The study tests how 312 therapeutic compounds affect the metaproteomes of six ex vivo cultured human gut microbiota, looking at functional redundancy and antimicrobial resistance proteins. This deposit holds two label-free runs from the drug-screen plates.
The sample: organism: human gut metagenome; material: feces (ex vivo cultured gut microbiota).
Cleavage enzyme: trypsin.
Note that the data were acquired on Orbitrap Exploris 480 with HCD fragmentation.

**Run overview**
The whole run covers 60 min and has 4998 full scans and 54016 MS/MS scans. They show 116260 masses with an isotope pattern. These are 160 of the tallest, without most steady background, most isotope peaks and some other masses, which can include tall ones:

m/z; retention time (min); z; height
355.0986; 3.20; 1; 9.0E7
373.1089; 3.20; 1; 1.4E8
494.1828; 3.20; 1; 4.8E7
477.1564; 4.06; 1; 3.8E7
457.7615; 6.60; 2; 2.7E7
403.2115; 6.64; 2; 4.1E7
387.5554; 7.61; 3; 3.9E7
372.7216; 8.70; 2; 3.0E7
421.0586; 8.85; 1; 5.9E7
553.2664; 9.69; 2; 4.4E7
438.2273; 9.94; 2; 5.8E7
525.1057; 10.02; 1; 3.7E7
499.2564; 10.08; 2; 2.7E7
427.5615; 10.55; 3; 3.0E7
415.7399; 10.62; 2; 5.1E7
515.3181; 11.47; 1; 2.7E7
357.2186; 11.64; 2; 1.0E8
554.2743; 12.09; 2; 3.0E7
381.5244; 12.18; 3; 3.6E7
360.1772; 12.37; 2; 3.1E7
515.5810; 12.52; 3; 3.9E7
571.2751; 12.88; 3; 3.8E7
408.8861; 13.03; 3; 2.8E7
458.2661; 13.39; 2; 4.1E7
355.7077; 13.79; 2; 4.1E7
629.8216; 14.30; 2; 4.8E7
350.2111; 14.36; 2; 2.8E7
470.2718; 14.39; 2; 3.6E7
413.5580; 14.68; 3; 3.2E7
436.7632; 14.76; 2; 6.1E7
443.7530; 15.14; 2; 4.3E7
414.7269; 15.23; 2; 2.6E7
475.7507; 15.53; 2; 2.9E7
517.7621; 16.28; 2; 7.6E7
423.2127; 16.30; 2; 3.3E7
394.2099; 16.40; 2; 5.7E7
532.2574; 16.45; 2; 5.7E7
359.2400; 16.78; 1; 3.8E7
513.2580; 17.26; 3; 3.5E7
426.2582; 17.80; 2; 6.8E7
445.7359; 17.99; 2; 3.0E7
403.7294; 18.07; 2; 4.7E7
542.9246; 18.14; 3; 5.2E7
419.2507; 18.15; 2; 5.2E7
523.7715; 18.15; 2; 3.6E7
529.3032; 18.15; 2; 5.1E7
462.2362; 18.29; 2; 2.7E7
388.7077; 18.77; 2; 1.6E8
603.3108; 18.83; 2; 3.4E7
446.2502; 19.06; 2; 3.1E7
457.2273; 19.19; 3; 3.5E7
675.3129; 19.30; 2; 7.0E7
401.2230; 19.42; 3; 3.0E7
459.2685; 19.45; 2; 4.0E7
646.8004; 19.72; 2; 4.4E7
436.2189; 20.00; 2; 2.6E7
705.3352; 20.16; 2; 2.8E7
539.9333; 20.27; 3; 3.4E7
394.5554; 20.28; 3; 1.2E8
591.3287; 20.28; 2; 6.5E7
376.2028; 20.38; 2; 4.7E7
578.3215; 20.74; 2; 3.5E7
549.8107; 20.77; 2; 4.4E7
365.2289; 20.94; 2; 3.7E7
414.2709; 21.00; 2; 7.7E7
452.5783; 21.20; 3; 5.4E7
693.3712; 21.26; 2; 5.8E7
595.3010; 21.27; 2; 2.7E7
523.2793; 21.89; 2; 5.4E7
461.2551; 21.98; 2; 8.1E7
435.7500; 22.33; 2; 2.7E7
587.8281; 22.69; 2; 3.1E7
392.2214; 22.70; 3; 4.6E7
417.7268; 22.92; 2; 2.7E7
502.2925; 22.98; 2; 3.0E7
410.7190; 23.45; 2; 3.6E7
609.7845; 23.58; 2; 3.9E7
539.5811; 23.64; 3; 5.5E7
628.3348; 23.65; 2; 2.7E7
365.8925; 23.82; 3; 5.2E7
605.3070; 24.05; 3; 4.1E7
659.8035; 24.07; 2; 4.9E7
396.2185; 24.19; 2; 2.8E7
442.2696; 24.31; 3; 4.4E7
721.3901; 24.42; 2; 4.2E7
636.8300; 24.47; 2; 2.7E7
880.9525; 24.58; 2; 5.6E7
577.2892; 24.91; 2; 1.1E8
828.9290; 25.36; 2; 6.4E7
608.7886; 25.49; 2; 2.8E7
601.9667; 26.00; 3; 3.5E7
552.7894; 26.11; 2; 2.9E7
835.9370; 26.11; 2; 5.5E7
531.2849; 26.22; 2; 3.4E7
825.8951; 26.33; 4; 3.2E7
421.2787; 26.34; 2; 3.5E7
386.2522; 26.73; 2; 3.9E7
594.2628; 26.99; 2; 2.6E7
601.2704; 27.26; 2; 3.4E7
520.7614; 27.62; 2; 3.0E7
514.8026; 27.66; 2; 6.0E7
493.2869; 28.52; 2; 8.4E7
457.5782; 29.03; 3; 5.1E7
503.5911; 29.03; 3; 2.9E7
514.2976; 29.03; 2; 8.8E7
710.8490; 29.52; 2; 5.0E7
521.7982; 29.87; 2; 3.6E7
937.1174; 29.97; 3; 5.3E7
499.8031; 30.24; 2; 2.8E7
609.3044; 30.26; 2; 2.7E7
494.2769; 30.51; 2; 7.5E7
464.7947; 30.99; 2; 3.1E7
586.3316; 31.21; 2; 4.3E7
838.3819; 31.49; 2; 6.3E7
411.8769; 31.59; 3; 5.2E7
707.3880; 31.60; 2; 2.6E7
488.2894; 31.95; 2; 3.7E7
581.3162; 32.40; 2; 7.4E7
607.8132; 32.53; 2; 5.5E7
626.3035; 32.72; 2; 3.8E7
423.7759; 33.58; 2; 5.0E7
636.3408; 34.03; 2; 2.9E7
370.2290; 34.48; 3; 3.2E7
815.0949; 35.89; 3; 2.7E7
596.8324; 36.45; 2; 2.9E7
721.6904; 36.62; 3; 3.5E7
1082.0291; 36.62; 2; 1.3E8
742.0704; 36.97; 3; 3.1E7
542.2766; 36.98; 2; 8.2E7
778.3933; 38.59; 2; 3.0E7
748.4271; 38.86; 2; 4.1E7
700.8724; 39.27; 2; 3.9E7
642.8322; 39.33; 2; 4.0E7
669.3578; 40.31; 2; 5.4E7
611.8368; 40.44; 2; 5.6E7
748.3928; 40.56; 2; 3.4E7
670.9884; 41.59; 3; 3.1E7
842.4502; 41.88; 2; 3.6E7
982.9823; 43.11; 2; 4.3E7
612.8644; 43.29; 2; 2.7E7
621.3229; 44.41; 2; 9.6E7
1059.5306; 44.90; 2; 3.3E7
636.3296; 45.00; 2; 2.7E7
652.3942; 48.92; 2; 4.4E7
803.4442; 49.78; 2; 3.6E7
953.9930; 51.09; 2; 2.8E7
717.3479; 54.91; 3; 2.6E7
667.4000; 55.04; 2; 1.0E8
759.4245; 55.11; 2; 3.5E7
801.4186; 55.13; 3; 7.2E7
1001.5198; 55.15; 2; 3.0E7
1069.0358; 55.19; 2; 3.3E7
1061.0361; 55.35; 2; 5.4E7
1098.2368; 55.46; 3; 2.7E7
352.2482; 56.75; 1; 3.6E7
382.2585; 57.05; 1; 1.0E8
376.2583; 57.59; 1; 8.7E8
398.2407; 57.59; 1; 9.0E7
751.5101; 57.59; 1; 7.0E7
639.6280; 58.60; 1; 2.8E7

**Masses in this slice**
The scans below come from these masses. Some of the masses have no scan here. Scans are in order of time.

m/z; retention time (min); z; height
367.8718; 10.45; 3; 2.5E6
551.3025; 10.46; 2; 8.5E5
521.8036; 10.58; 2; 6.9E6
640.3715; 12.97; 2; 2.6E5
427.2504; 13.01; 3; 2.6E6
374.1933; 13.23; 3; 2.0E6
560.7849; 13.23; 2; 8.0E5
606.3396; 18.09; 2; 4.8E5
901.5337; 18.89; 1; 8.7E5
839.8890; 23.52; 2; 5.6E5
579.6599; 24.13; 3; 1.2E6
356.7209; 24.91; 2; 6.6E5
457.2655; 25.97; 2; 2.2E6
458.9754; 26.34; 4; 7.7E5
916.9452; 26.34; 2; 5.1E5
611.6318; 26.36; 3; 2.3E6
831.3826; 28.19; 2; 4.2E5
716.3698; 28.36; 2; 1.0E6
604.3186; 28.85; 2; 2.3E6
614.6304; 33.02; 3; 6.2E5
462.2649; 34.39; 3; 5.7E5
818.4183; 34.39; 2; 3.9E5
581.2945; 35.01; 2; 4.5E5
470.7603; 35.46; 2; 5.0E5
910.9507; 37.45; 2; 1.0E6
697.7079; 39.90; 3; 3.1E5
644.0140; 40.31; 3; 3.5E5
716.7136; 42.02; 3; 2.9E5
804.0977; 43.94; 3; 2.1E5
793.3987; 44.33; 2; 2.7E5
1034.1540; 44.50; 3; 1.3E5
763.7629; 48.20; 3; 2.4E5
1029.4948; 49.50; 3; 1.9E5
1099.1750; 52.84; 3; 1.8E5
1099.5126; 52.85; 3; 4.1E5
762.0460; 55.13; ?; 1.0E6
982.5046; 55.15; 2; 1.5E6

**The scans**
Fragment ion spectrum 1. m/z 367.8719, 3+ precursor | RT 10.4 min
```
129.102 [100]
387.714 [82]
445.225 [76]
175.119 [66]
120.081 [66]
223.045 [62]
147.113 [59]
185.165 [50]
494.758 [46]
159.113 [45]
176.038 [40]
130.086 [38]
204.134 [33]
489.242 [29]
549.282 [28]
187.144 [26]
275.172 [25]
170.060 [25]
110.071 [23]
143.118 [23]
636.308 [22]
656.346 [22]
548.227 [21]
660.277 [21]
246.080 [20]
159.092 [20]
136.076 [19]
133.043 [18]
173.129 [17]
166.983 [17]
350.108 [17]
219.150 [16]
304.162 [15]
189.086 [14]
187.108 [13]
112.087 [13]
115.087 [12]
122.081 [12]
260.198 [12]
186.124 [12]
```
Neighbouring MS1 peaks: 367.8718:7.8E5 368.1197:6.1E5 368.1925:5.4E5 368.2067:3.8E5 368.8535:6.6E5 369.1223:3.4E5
Matched peaks:
175.119,y1 +R
304.162,y2 +E
387.714,y7++
445.225,y8++ +D
494.758,y9++ +V
656.346,y6-NH3
185.165,a2
112.087,imm R-NH3
What it could be:
1. LVDTGGRVER	firm

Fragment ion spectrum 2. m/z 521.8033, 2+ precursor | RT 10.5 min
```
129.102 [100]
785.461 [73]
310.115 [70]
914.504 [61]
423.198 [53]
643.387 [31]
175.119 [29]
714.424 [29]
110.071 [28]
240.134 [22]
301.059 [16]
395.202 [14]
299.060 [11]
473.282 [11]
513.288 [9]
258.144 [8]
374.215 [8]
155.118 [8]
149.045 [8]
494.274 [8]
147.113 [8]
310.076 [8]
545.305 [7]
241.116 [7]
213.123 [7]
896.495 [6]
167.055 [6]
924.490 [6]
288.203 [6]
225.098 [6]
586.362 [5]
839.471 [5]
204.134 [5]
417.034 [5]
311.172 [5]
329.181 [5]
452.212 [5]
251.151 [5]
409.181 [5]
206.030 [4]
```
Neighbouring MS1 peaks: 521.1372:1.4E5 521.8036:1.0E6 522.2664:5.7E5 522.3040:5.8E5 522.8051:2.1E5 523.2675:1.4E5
Matched peaks:
175.119,y1 +R
374.215,y3 +AQ
473.282,y4 +V
586.362,y5 +L
643.387,y6 +G
714.424,y7 +A
785.461,y8 +A
914.504,y9 +E
258.144,b2 +KE
329.181,b3 +A
896.495,y9-H2O
240.134,b2-H2O
241.116,b2-NH3
311.172,b3-H2O
513.288,parent-NH3++
What it could be:
1. KEAAGLVAQR	firm

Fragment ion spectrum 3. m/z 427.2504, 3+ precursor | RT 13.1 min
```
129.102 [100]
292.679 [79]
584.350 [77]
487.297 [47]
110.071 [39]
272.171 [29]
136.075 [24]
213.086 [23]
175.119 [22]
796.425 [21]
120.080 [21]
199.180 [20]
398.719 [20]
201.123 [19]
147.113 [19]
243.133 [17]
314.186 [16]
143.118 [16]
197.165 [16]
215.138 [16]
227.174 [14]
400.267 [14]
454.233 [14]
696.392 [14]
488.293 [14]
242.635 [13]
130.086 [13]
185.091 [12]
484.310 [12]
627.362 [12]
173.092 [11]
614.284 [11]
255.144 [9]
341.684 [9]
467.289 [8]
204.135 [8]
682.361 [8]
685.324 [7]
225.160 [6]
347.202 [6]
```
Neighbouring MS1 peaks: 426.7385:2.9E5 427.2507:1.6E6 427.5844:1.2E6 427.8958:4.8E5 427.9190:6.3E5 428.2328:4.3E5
Matched peaks:
175.119,y1 +R
272.171,y2 +P
400.267,y3 +K
487.297,y4 +S
584.350,y5 +P
292.679,y5++
796.425,y7 +PD
398.719,y7++
484.310,b4
696.392,b6 +PD
255.144,y2-NH3
454.233,y8-H2O++
225.160,b2-NH3
467.289,b4-NH3
185.091,PS internal
199.180,LI-CO internal
213.086,PD internal
215.138,IE-CO internal
227.174,LI internal
243.133,IE internal
What it could be:
1. KLIEPDPSKPR	firm

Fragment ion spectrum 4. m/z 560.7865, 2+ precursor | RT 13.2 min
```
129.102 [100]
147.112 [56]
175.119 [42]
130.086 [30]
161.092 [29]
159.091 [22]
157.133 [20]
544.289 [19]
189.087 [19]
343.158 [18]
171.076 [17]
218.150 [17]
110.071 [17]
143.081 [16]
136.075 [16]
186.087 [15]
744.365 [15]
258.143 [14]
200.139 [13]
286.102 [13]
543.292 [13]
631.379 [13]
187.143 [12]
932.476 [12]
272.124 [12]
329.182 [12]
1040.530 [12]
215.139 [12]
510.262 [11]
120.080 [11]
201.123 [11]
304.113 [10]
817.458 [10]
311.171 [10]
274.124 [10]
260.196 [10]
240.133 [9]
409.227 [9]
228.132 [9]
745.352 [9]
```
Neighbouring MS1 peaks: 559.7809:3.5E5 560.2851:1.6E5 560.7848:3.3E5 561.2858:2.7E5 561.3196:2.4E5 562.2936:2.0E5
Matched peaks:
147.112,y1 +K
631.379,y5
817.458,y6 +W
409.227,y6++
932.476,y7 +D
510.262,y8++ +S
189.087,b2 +TS
304.113,b3 +D
129.102,y1-H2O
130.086,y1-NH3
258.143,y2-NH3
171.076,b2-H2O
286.102,b3-H2O
161.092,a2
543.292,WKEV internal
159.091,imm W
What it could be:
1. TSDWKEVQK	firm

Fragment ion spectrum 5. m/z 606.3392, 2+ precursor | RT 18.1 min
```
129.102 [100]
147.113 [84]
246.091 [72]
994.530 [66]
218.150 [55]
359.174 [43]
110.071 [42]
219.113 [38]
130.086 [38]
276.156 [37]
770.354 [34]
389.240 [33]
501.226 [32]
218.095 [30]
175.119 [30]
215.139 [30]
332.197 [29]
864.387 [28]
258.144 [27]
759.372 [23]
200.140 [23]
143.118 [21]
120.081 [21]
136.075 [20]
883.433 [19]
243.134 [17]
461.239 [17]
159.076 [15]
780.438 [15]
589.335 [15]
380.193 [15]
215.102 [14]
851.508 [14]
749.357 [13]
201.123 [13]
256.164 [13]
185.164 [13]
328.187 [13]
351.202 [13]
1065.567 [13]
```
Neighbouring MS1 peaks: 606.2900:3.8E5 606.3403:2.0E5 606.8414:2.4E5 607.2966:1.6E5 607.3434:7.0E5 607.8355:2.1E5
Matched peaks:
147.113,y1 +K
218.150,y2 +A
780.438,b7
994.530,b9 +VD
1065.567,b10 +A
129.102,y1-H2O
130.086,y1-NH3
201.123,y2-NH3
200.140,a2
What it could be:
1. NIRPIEGVDAK	fair

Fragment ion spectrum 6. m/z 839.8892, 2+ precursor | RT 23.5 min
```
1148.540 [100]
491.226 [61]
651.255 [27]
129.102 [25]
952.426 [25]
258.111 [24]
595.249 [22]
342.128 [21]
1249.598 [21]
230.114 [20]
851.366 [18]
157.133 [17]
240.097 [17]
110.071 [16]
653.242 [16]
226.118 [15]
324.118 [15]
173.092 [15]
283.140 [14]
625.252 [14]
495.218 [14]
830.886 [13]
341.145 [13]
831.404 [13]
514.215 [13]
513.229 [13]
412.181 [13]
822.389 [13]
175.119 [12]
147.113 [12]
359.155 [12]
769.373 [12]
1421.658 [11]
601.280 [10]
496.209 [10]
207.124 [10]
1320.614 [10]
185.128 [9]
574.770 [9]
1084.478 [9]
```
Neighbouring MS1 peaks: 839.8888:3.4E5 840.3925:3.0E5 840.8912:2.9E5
Matched peaks:
147.113,y1 +K
491.226,y4 +PC[+57.0215]S
651.255,y5 +C[+57.0215]
851.366,y7 +SL
952.426,y8 +T
1148.540,y10 +PV
574.770,y10++
1249.598,y11 +T
1320.614,y12 +A
1421.658,y13 +T
258.111,b2 +QE
359.155,b3 +T
129.102,y1-H2O
240.097,b2-H2O
341.145,b3-H2O
342.128,b3-NH3
412.181,b4-H2O
513.229,b5-H2O
514.215,b5-NH3
230.114,a2
830.886,parent-H2O++
173.092,TA internal
What it could be:
1. QETATPVTSLC[+57.0215]PC[+57.0215]SK	firm

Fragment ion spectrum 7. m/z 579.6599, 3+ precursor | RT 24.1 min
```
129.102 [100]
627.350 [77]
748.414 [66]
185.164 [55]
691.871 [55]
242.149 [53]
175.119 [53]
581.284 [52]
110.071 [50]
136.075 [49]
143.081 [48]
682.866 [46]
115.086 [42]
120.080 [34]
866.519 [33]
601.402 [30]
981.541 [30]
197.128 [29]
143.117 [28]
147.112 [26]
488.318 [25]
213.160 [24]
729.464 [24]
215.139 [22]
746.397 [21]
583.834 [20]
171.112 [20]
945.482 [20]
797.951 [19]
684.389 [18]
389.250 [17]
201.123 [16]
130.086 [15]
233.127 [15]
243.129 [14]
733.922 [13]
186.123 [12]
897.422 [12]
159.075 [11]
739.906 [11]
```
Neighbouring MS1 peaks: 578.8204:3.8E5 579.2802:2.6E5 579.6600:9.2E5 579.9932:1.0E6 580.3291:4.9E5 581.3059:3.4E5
Matched peaks:
175.119,y1 +R
389.250,y3 +TL
488.318,y4 +V
601.402,y5 +I
729.464,y6 +Q
866.519,y7 +H
981.541,y8 +D
583.834,y10++ +GK
627.350,y11++ +S
691.871,y12++ +E
748.414,y13++ +L
797.951,y14++ +V
143.081,b2 +AA
242.149,b3 +V
186.123,y3-H2O++
682.866,y12-H2O++
739.906,y13-NH3++
115.086,a2
143.117,AV-CO internal
171.112,AV internal
185.164,VL-CO internal
197.128,TL-H2O internal
201.123,VT internal
213.160,VL internal
215.139,TL internal
110.071,imm H
What it could be:
1. AAVLESGKDHQIVTLR	firm

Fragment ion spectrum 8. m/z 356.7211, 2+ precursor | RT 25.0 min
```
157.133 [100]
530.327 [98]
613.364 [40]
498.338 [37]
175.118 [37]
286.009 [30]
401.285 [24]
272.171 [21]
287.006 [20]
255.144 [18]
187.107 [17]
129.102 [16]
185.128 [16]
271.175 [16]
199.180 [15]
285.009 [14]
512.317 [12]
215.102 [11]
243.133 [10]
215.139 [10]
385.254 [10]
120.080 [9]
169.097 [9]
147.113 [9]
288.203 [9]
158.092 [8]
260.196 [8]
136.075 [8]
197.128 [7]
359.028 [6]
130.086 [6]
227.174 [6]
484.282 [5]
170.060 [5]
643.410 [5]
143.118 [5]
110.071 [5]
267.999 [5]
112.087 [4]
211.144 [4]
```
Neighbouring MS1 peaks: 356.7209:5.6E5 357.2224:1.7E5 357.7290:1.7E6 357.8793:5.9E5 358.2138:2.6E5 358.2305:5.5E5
Matched peaks: none made
What it could be: no reliable match

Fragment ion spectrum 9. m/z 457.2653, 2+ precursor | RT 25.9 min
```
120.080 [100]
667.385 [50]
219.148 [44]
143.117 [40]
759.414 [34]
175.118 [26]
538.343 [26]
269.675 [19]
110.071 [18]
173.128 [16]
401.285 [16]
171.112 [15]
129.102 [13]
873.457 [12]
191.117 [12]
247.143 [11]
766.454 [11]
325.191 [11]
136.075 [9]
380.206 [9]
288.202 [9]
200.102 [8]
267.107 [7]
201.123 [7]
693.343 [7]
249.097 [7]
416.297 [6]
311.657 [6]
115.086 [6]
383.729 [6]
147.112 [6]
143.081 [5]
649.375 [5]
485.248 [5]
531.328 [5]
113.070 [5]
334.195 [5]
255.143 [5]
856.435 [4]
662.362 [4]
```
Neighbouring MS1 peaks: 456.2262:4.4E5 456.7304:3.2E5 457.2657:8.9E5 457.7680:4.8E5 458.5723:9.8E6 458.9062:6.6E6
Matched peaks:
175.118,y1 +R
288.202,y2 +I
401.285,y3 +I
538.343,y4 +H
269.675,y4++
667.385,y5 +E
334.195,y5++
766.454,y6 +V
383.729,y6++
247.143,b2 +FV
649.375,y5-H2O
325.191,y5-H2O++
219.148,a2
249.097,EH-H2O internal
267.107,EH internal
110.071,imm H
120.080,imm F
What it could be:
1. FVEHIIR	firm

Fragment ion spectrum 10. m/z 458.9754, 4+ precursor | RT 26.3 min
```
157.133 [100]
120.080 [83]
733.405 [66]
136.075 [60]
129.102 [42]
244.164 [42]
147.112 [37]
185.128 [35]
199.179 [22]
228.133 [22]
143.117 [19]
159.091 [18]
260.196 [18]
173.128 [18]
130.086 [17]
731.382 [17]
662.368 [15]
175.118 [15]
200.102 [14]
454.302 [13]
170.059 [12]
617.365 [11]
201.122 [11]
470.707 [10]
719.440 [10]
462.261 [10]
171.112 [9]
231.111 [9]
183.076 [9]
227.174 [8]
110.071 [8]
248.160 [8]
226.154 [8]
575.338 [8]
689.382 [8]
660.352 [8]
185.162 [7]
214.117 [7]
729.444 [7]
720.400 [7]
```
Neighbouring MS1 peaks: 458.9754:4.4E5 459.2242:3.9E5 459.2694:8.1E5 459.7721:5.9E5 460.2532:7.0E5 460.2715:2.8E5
Matched peaks:
147.112,y1 +K
244.164,y2 +P
454.302,y4 +PL
617.365,y5 +Y
470.707,b9++
129.102,y1-H2O
130.086,y1-NH3
226.154,y2-H2O
110.071,imm H
120.080,imm F
136.075,imm Y
What it could be:
1. TKDHDGATNFEYPLPK	good

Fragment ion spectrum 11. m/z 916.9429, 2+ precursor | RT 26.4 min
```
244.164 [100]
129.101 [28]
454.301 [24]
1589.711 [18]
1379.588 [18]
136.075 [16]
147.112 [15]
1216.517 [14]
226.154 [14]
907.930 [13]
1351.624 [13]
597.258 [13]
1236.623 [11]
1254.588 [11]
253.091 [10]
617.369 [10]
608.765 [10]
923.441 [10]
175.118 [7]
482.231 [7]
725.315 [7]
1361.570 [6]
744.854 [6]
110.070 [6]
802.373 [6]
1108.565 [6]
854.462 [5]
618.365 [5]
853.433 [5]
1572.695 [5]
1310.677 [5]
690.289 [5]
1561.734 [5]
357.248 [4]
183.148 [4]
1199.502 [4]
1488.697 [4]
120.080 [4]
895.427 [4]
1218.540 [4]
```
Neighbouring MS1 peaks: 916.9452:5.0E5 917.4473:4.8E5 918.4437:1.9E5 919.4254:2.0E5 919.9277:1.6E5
The same neutral mass as scan 10, in a different charge state and at about the same time. The peaks in common include scan 10's y1, y2, y4 and y5.
Matched peaks:
147.112,y1 +K
244.164,y2 +P
357.248,y3 +L
454.301,y4 +P
617.369,y5 +Y
1108.565,y9
1236.623,y11 +GA
1488.697,y13 +HD
744.854,y13++
802.373,y14++ +D
482.231,b4
597.258,b5 +D
725.315,b7 +GA
1216.517,b11
608.765,b11++
1379.588,b12 +Y
690.289,b12++
1589.711,b14 +PL
129.101,y1-H2O
226.154,y2-H2O
1199.502,b11-NH3
1361.570,b12-H2O
1572.695,b14-NH3
907.930,parent-H2O++
253.091,DH internal
110.070,imm H
120.080,imm F
136.075,imm Y
What it could be:
1. TKDHDGATNFEYPLPK	firm

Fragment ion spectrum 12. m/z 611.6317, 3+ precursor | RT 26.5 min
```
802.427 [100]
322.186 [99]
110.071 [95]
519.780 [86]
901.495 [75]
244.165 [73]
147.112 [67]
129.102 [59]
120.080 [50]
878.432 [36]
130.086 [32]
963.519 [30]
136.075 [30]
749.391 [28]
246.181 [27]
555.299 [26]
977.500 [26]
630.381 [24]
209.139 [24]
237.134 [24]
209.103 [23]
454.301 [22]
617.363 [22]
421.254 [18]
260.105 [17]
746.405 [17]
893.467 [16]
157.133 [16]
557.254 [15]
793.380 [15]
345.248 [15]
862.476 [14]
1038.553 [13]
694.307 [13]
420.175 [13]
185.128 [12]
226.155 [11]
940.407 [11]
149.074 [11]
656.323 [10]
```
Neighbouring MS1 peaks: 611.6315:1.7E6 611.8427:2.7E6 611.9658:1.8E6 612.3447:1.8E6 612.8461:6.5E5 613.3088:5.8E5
Same neutral mass as scan 10, at another charge and at about the same time. Shared peaks include that scan's y1, y2, y4 and y5.
Matched peaks:
147.112,y1 +K
244.165,y2 +P
454.301,y4 +PL
617.363,y5 +Y
746.405,y6 +E
893.467,y7 +F
940.407,b9
129.102,y1-H2O
130.086,y1-NH3
226.155,y2-H2O
110.071,imm H
120.080,imm F
136.075,imm Y
What it could be:
1. TKDHDGATNFEYPLPK	good
Probably mixed in: IAHVGDLGDVVK (2+), giving b2 185.128, y2 246.181, b3 322.186, y3 345.248, b4 421.254, y6 630.381, y8 802.427, b9 878.432, y9 901.495, b10 977.500, y10 1038.553

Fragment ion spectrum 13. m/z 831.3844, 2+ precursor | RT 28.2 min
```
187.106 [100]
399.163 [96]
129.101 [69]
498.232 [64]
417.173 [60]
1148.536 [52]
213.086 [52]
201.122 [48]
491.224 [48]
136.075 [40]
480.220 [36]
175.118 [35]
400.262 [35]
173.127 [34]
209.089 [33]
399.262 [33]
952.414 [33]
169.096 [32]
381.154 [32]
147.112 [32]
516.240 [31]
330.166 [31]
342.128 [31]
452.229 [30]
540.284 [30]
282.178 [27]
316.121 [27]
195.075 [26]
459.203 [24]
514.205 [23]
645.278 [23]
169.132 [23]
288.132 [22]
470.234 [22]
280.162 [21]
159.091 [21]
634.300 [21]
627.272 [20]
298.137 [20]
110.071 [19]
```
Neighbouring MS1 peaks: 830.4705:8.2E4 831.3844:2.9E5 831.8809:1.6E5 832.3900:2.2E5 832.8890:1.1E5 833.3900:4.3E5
Against scan 6, this peptide measures about 17.01 Da lighter. The peaks in common include scan 6's y1, y4, y8 and y10.
Matched peaks:
147.112,y1 +K
491.224,y4 +PC[+57.0215]S
952.414,y8
1148.536,y10 +PV
342.128,b3 +[-17.0265]-QET
514.205,b5 +AT
129.101,y1-H2O
213.086,a2
What it could be:
1. [-17.0265]-QETATPVTSLC[+57.0215]PC[+57.0215]SK	fair
2. [-17.0265]-QTEATPVTSLC[+57.0215]PC[+57.0215]SK	speculative
The order of two neighbouring residues is in doubt.

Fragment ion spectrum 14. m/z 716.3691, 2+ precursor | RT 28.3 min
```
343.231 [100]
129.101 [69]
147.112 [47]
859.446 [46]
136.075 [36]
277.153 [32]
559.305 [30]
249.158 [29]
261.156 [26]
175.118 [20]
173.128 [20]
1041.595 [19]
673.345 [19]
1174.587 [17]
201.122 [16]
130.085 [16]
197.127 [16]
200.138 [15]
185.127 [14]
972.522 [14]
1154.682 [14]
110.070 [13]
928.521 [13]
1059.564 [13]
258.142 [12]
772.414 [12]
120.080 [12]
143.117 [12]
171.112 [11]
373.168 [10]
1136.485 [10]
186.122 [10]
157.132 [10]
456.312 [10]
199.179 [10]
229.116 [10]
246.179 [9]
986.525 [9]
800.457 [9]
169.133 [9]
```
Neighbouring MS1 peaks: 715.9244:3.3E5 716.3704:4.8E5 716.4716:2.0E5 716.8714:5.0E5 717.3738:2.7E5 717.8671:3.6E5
Matched peaks:
147.112,y1 +K
246.179,y2 +V
559.305,y5 +PDT
673.345,y6 +N
772.414,y7 +V
859.446,y8 +S
972.522,y9 +I
1059.564,y10 +S
1174.587,y11 +D
258.142,b3 +SGI
373.168,b4 +D
129.101,y1-H2O
130.085,y1-NH3
What it could be:
1. SGIDSISVNPDTVK	firm

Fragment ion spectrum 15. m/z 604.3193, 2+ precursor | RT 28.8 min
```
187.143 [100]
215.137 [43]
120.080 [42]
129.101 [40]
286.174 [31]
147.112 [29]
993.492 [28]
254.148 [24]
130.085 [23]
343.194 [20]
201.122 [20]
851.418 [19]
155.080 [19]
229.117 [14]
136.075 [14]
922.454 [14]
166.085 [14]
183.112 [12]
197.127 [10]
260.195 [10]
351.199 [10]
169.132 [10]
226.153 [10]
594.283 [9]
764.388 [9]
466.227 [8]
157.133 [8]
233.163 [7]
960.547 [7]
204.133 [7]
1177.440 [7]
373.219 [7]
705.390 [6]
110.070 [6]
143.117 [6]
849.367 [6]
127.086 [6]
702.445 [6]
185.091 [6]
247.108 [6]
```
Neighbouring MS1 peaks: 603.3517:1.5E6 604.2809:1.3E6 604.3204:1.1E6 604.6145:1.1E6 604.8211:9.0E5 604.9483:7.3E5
Matched peaks:
147.112,y1 +K
204.133,y2 +G
351.199,y3 +F
466.227,y4 +D
594.283,y5 +Q
764.388,y7 +GI
851.418,y8 +S
922.454,y9 +A
993.492,y10 +A
215.137,b2 +TL
286.174,b3 +A
129.101,y1-H2O
130.085,y1-NH3
197.127,b2-H2O
187.143,a2
343.194,LAAS internal
120.080,imm F
What it could be:
1. TLAASGIQDFGK	firm

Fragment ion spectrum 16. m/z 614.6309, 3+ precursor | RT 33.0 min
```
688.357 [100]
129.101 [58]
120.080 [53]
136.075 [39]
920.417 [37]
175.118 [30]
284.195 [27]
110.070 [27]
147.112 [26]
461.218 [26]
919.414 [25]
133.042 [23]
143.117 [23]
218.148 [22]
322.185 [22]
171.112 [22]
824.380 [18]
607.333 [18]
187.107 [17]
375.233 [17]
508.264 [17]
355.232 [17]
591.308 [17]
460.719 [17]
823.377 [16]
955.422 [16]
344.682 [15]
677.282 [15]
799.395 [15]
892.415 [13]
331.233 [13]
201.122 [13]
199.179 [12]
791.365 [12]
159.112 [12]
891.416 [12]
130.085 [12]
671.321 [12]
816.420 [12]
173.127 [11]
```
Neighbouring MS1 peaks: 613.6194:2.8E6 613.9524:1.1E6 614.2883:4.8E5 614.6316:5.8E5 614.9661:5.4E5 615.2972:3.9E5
Matched peaks:
175.118,y1 +R
375.233,y3 +TV
591.308,y5 +TD
688.357,y6 +P
344.682,y6++
816.420,y7 +Q
322.185,b3 +ALH
508.264,b4 +W
607.333,b5 +V
955.422,b8 +MC[+57.0215]G
799.395,y7-NH3
110.070,imm H
133.042,imm C(cam)
What it could be:
1. ALHWVMC[+57.0215]GAQPTDTVR	firm

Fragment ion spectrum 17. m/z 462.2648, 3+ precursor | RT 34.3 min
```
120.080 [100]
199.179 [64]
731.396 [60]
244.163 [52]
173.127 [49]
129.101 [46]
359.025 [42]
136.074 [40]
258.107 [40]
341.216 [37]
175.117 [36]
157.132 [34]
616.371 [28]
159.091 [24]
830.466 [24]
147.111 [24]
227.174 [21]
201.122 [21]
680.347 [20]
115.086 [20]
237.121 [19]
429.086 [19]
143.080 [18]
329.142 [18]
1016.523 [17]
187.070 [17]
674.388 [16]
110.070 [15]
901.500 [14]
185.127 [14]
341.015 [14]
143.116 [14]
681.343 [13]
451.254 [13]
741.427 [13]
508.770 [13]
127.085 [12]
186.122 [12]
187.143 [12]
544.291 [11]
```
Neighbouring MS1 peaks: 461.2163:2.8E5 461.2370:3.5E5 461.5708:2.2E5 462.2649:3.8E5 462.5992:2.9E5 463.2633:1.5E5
Matched peaks:
175.117,y1 +R
616.371,y5
731.396,y6 +D
830.466,y7 +V
901.500,y8 +A
451.254,y8++
1016.523,y9 +D
508.770,y9++
544.291,y10++ +A
227.174,b2 +LL
199.179,a2
258.107,AAD internal
329.142,AADA internal
What it could be:
1. LLAADAVDALKER	firm

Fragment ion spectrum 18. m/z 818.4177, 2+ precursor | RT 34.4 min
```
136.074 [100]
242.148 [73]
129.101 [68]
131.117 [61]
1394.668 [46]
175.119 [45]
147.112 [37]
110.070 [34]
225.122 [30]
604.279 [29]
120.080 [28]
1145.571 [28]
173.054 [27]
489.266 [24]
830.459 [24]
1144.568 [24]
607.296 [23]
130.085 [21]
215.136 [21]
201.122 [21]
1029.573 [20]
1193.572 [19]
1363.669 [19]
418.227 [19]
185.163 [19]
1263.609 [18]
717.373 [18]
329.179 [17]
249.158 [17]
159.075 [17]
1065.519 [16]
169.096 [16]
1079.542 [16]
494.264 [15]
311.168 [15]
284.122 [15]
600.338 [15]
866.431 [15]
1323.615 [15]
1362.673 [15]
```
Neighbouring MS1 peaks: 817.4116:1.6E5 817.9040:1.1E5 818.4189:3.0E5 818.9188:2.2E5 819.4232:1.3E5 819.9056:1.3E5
Matched peaks:
147.112,y1 +K
418.227,y4 +AAE
489.266,y5 +A
717.373,y7 +ID
830.459,y8 +L
1144.568,y11 +DAQ
1394.668,y13 +SY
242.148,b2 +LQ
329.179,b3 +S
129.101,y1-H2O
130.085,y1-NH3
225.122,b2-NH3
311.168,b3-H2O
136.074,imm Y
1145.571,y11 iso1
What it could be:
1. LQSYDAQLIDAAAEK	firm

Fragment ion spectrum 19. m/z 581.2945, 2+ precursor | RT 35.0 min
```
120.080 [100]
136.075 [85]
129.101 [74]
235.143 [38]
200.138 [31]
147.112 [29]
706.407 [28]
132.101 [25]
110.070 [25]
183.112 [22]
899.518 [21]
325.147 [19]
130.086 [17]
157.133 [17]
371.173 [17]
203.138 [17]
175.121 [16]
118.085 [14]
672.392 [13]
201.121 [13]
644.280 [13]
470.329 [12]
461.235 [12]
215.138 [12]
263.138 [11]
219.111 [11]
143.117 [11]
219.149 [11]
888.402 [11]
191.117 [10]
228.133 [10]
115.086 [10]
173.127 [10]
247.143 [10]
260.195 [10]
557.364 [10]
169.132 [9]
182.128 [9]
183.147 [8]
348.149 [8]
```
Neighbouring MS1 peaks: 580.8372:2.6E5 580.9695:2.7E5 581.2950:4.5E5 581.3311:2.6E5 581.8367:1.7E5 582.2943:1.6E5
Matched peaks:
132.101,y1 +L
203.138,y2 +A
644.280,b6
371.173,b7++ +P
888.402,b8 +F
120.080,imm F
What it could be:
1. EAKDEAPFAAL	fair

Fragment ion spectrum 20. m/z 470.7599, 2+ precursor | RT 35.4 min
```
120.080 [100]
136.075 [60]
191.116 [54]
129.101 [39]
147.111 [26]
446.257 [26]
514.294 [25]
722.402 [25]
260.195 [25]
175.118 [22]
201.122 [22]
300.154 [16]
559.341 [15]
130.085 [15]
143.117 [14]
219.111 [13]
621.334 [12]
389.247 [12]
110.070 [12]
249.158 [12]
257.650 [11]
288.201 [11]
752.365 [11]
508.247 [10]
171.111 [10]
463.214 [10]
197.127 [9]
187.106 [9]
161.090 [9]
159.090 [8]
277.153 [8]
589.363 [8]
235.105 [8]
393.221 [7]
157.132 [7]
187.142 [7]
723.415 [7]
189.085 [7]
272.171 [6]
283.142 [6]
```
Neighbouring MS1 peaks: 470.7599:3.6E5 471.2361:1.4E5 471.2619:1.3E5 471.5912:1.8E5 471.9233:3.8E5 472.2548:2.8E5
Matched peaks:
147.111,y1 +K
260.195,y2 +I
446.257,y4 +GE
559.341,y5 +L
722.402,y6 +Y
219.111,b2 +AF
129.101,y1-H2O
130.085,y1-NH3
191.116,a2
143.117,LG-CO internal
171.111,LG internal
249.158,YL-CO internal
277.153,YL internal
300.154,LGE internal
463.214,YLGE internal
120.080,imm F
136.075,imm Y
What it could be:
1. AFYLGEIK	firm

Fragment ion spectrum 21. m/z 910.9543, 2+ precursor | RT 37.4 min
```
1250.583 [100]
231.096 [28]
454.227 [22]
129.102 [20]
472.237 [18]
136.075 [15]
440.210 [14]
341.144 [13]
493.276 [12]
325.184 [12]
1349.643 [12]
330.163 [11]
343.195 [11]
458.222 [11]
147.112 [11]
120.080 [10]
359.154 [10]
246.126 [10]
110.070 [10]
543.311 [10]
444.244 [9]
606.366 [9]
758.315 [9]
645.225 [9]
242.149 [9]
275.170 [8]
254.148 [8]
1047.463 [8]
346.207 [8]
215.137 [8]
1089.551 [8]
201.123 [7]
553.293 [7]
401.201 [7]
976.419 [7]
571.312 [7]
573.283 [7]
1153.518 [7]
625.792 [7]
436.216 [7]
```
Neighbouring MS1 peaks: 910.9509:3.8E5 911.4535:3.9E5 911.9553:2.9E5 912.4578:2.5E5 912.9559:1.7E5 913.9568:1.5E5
Matched peaks:
147.112,y1 +K
275.170,y3 +AG
346.207,y4 +A
493.276,y5 +F
606.366,y6 +L
1153.518,y11
1250.583,y12 +P
625.792,y12++
1349.643,y13 +V
242.149,b3 +AGI
343.195,b4 +T
472.237,b5 +E
571.312,b6 +V
129.102,y1-H2O
325.184,b4-H2O
454.227,b5-H2O
553.293,b6-H2O
444.244,a5
543.311,a6
215.137,IT internal
231.096,TE internal
330.163,TEV internal
401.201,GITE internal
120.080,imm F
What it could be:
1. AGITEVPSTEDDLFAAGK	firm

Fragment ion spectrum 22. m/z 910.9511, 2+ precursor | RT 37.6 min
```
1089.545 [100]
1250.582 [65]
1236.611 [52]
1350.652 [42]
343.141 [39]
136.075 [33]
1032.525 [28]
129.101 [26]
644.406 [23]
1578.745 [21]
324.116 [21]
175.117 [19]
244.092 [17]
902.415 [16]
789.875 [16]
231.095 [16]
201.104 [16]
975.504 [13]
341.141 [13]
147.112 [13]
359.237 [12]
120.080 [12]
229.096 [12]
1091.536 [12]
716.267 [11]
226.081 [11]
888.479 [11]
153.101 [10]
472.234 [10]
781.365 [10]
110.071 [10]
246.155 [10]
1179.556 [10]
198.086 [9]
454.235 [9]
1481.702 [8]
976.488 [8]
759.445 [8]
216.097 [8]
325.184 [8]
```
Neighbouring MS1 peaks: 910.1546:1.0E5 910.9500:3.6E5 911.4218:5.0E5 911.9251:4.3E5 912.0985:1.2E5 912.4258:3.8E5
The same precursor as scan 21 and at about the same time. Recurring here: that scan's b5, y1 and y12.
Matched peaks:
147.112,y1 +K
1250.582,y12
472.234,b5
129.101,y1-H2O
781.365,y15-H2O++
325.184,b4-H2O
454.235,b5-H2O
120.080,imm F
What it could be:
1. AGITEVPSTEDDLFAAGK	tentative

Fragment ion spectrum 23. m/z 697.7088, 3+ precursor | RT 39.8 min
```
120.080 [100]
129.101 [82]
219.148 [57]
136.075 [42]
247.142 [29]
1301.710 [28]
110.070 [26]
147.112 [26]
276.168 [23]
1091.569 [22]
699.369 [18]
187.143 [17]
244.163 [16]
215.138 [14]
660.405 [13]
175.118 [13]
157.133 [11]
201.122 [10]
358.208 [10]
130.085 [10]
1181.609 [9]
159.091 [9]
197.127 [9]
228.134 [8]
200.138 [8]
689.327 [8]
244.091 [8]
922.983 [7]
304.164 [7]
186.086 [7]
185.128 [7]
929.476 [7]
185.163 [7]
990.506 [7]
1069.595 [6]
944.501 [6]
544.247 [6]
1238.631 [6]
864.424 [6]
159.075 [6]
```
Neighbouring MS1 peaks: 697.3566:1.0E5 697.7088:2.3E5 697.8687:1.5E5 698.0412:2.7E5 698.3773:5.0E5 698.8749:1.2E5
Matched peaks:
147.112,y1 +K
944.501,y9
1091.569,y10 +F
1301.710,y12 +PI
922.983,y17++
247.142,b2 +VF
129.101,y1-H2O
130.085,y1-NH3
219.148,a2
157.133,AI-CO internal
185.128,AI internal
186.086,NA internal
200.138,NI-CO internal
228.134,NI internal
358.208,PIF internal
110.070,imm H
120.080,imm F
136.075,imm Y
What it could be:
1. VFAYATHPIFSGNAIQNIK	good

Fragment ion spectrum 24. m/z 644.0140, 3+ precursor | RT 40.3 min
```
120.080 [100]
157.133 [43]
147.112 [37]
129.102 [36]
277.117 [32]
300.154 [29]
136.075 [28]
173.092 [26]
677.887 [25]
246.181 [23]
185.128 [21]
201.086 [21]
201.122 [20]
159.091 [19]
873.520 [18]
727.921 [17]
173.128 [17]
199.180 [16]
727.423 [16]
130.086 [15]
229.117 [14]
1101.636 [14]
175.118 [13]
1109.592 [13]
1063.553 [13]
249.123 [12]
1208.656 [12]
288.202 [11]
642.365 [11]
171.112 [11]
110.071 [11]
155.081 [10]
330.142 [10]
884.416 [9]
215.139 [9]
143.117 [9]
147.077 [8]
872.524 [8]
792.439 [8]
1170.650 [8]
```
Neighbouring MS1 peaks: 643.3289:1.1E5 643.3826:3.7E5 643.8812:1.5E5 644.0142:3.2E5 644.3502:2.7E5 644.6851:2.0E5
Matched peaks:
147.112,y1 +K
246.181,y2 +V
1170.650,y10
642.365,y11++ +L
677.887,y12++ +A
727.423,y13++ +V
201.086,b2 +EA
129.102,y1-H2O
130.086,y1-NH3
330.142,b3-H2O
173.092,a2
300.154,EVA internal
120.080,imm F
727.921,y13++ iso1
What it could be:
1. EAFEVALENVRPTVEVK	good

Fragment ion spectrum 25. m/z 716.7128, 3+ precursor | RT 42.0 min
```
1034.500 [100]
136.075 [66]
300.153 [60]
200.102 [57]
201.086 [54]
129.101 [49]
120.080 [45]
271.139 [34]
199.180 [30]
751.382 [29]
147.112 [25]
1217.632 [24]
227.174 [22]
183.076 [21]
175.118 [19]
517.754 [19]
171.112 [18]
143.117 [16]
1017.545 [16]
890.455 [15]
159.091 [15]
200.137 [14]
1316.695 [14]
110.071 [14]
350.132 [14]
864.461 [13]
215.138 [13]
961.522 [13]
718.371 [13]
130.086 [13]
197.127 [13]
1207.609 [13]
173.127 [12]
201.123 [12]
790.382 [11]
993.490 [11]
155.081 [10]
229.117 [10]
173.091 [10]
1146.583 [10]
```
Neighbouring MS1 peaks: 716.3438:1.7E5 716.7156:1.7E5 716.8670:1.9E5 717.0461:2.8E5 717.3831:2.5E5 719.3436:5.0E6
Matched peaks:
147.112,y1 +K
1017.545,y9
1146.583,y10 +E
1217.632,y11 +A
1316.695,y12 +V
200.102,b2 +AQ
271.139,b3 +A
129.101,y1-H2O
130.086,y1-NH3
183.076,b2-NH3
300.153,DAL internal
350.132,YDA internal
136.075,imm Y
What it could be:
1. AQAVYDALVAEGVKESQLEK	good

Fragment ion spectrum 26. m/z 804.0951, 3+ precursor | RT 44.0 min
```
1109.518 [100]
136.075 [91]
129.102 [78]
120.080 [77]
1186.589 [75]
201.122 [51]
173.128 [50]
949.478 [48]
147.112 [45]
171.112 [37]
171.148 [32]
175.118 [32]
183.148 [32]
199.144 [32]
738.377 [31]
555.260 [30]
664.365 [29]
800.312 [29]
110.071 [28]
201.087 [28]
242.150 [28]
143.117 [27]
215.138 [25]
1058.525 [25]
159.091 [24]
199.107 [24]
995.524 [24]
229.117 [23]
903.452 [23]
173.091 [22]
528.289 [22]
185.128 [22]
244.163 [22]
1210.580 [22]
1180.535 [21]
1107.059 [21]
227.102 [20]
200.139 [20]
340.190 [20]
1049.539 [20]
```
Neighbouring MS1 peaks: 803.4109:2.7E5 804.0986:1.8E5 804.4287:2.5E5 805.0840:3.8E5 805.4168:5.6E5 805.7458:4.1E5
Matched peaks:
147.112,y1 +K
1186.589,y11
199.144,b2 +VV
129.102,y1-H2O
171.148,a2
What it could be:
1. VVETLPSAVSAAVPTQALAEEAEK	tentative

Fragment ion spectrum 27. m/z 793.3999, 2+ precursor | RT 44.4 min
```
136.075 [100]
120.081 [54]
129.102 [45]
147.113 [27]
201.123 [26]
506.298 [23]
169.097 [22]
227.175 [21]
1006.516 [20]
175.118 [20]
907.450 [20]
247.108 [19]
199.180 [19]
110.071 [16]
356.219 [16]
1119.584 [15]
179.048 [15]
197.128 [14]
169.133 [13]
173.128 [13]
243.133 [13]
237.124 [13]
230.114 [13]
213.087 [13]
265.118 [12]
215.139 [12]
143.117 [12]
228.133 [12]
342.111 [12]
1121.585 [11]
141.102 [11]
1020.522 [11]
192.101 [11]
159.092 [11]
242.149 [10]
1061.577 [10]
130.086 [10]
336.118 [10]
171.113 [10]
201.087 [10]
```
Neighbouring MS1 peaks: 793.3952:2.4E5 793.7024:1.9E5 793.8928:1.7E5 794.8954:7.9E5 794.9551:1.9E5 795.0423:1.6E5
Matched peaks:
147.113,y1 +K
907.450,y9
1121.585,y11 +TL
265.118,b2 +YT
129.102,y1-H2O
130.086,y1-NH3
247.108,b2-H2O
237.124,a2
230.114,TAG internal
136.075,imm Y
What it could be:
1. YTEATLLSAMETAGK	good

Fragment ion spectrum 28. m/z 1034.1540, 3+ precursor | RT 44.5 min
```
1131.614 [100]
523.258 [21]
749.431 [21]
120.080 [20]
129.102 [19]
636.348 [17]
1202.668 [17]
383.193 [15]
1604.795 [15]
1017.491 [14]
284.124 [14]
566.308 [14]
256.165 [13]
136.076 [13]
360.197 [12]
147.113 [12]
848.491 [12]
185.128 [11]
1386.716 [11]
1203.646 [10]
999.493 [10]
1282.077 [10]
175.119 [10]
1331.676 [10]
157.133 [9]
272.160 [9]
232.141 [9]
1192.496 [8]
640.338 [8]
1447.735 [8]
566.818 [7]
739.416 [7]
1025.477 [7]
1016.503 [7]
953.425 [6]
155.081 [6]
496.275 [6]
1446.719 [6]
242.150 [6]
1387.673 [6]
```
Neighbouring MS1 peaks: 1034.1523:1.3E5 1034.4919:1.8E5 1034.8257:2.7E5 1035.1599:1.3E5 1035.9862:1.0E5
Matched peaks:
175.119,y1 +R
232.141,y2 +G
360.197,y3 +Q
523.258,y4 +Y
636.348,y5 +L
749.431,y6 +I
848.491,y7 +V
1131.614,y10 +PGE
566.308,y10++
1202.668,y11 +A
1331.676,y12 +E
1446.719,y13 +D
1604.795,y15 +GT
185.128,b2 +AI
256.165,b3 +A
640.338,b8
739.416,b9 +V
1017.491,b11 +MM[+15.9949]
999.493,b11-H2O
157.133,a2
155.081,PG internal
284.124,PGE internal
383.193,PGEV internal
496.275,PGEVI internal
120.080,imm F
136.076,imm Y
What it could be:
1. AIAAGANAVMM[+15.9949]GGM[+15.9949]FAGTDEAPGEVILYQGR	tentative
2. AIAAGANAVM[+15.9949]MGGM[+15.9949]FAGTDEAPGEVILYQGR	speculative
3. AIAAGANAVM[+15.9949]M[+15.9949]GGMFAGTDEAPGEVILYQGR	speculative
The fragments leave the site open.

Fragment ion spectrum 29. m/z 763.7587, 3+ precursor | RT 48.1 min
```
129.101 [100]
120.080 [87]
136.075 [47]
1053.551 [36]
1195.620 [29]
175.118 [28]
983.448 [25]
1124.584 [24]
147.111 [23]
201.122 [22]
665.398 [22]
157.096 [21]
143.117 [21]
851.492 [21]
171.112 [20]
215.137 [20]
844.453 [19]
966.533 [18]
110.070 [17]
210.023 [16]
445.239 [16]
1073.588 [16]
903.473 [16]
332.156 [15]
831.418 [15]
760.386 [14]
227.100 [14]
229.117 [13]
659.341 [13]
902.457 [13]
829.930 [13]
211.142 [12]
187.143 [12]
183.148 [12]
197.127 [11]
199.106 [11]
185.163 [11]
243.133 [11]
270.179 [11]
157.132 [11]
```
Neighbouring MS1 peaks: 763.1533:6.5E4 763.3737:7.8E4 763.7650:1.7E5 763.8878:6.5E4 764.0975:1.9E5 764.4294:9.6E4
Matched peaks:
175.118,y1 +R
665.398,y5
851.492,y7 +SV
1053.551,y9 +SD
1124.584,y10 +A
1195.620,y11 +A
844.453,y16++
157.096,b2 +GV
270.179,b3 +I
129.101,a2
143.117,IG-CO internal
171.112,IG internal
183.148,PL-CO internal
187.143,IT-CO internal
197.127,IT-H2O internal
211.142,PL internal
215.137,IT internal
120.080,imm F
136.075,imm Y
What it could be:
1. GVIGFKPGPLQAASDSVYITLR	good

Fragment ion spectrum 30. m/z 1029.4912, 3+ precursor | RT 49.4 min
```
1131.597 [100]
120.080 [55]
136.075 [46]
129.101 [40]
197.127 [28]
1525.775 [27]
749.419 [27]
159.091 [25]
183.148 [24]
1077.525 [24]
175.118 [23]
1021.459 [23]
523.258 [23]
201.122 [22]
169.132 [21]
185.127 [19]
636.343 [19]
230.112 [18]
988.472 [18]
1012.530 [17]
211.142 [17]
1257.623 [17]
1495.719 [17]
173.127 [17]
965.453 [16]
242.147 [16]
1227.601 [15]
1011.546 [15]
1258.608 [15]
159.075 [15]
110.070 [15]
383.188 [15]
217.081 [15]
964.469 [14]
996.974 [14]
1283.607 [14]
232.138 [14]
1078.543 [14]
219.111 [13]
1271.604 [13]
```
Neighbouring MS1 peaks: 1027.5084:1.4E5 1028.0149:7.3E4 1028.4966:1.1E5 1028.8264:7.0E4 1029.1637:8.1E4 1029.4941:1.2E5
Matched peaks:
175.118,y1 +R
232.138,y2 +G
523.258,y4 +YQ
636.343,y5 +L
749.419,y6 +I
1131.597,y10
185.127,b2 +AI
996.974,y19-H2O++
230.112,AGT internal
383.188,PGEV internal
120.080,imm F
136.075,imm Y
What it could be:
1. AIAAGANAVM[+15.9949]MGGMFAGTDEAPGEVILYQGR isolated at M+2	speculative
2. AIAAGANAVMM[+15.9949]GGMFAGTDEAPGEVILYQGR isolated at M+2	speculative
3. AIAAGANAVMMGGM[+15.9949]FAGTDEAPGEVILYQGR isolated at M+2	speculative
4. AIAAGAN[+0.9840]AVMM[+15.9949]GGMFAGTDEAPGEVILYQGR isolated at M+1	speculative

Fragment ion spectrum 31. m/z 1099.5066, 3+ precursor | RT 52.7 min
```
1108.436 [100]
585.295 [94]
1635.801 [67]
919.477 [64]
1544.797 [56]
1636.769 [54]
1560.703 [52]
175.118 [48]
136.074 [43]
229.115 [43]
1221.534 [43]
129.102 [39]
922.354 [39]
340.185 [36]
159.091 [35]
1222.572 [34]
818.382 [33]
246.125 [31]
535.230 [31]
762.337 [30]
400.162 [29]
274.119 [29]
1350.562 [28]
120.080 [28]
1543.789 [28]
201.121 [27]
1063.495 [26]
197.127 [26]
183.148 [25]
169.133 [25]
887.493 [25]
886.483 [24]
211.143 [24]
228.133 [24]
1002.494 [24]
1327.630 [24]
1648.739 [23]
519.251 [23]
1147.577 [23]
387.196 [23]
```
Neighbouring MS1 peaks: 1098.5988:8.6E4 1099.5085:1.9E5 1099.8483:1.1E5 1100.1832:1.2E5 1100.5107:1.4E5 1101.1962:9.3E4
Matched peaks:
175.118,y1 +R
519.251,y4 +SQE
762.337,y6 +NE
922.354,y7 +C[+57.0215]
1108.436,y8 +W
1221.534,y9 +I
1350.562,y10 +E
1560.703,y12 +PL
919.477,b9
340.185,PLE internal
120.080,imm F
159.091,imm W
What it could be:
1. GATFDLSKVPVEESGMSPLEIWC[+57.0215]NESQER isolated at M+1	good

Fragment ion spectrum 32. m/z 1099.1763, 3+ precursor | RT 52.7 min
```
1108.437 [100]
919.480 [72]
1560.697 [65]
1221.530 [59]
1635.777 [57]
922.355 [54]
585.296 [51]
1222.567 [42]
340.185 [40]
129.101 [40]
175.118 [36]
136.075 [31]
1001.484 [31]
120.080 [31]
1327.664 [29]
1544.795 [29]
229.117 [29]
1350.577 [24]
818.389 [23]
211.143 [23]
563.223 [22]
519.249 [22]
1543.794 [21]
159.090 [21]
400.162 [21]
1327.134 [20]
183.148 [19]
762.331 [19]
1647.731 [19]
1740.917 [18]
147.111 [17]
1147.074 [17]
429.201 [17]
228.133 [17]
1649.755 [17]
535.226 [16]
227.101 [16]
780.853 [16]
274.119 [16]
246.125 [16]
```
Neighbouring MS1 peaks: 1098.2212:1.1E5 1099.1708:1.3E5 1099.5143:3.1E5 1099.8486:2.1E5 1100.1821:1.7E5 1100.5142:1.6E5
Matched peaks:
175.118,y1 +R
519.249,y4 +SQE
762.331,y6 +NE
922.355,y7 +C[+57.0215]
1108.437,y8 +W
1221.530,y9 +I
1560.697,y12 +PLE
780.853,y12++
1647.731,y13 +S
919.480,b9
183.148,PL-CO internal
211.143,PL internal
229.117,DL internal
340.185,PLE internal
120.080,imm F
159.090,imm W
What it could be:
1. GATFDLSKVPVEESGMSPLEIWC[+57.0215]NESQER	good

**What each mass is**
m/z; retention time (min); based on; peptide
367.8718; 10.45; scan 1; LVDTGGRVER
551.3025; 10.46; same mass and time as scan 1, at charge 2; LVDTGGRVER
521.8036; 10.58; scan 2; KEAAGLVAQR
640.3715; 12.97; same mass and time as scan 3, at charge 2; KLIEPDPSKPR
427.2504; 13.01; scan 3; KLIEPDPSKPR
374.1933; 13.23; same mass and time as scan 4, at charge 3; TSDWKEVQK
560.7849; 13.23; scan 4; TSDWKEVQK
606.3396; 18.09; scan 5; NIRPIEGVDAK (uncertain)
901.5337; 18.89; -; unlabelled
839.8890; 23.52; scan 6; QETATPVTSLC[+57.0215]PC[+57.0215]SK
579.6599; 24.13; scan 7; AAVLESGKDHQIVTLR
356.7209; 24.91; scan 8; unlabelled
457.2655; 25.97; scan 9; FVEHIIR
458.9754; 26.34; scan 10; TKDHDGATNFEYPLPK
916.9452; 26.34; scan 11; TKDHDGATNFEYPLPK
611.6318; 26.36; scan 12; TKDHDGATNFEYPLPK
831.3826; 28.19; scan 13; [-17.0265]-QETATPVTSLC[+57.0215]PC[+57.0215]SK (uncertain)
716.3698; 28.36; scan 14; SGIDSISVNPDTVK
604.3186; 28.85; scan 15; TLAASGIQDFGK
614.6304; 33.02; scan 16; ALHWVMC[+57.0215]GAQPTDTVR
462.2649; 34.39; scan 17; LLAADAVDALKER
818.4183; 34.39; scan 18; LQSYDAQLIDAAAEK
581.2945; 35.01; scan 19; EAKDEAPFAAL (uncertain)
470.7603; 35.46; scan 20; AFYLGEIK
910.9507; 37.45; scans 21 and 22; AGITEVPSTEDDLFAAGK
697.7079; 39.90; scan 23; VFAYATHPIFSGNAIQNIK
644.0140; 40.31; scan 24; EAFEVALENVRPTVEVK
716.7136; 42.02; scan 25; AQAVYDALVAEGVKESQLEK
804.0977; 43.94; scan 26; VVETLPSAVSAAVPTQALAEEAEK (uncertain)
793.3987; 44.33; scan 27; YTEATLLSAMETAGK
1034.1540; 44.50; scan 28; AIAAGANAVMM[+15.9949]GGM[+15.9949]FAGTDEAPGEVILYQGR (site uncertain)
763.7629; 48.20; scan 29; GVIGFKPGPLQAASDSVYITLR
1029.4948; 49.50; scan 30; AIAAGANAVM[+15.9949]MGGMFAGTDEAPGEVILYQGR isolated at M+2 (modification uncertain)
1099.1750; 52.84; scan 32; GATFDLSKVPVEESGMSPLEIWC[+57.0215]NESQER
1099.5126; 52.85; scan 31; GATFDLSKVPVEESGMSPLEIWC[+57.0215]NESQER isolated at M+1
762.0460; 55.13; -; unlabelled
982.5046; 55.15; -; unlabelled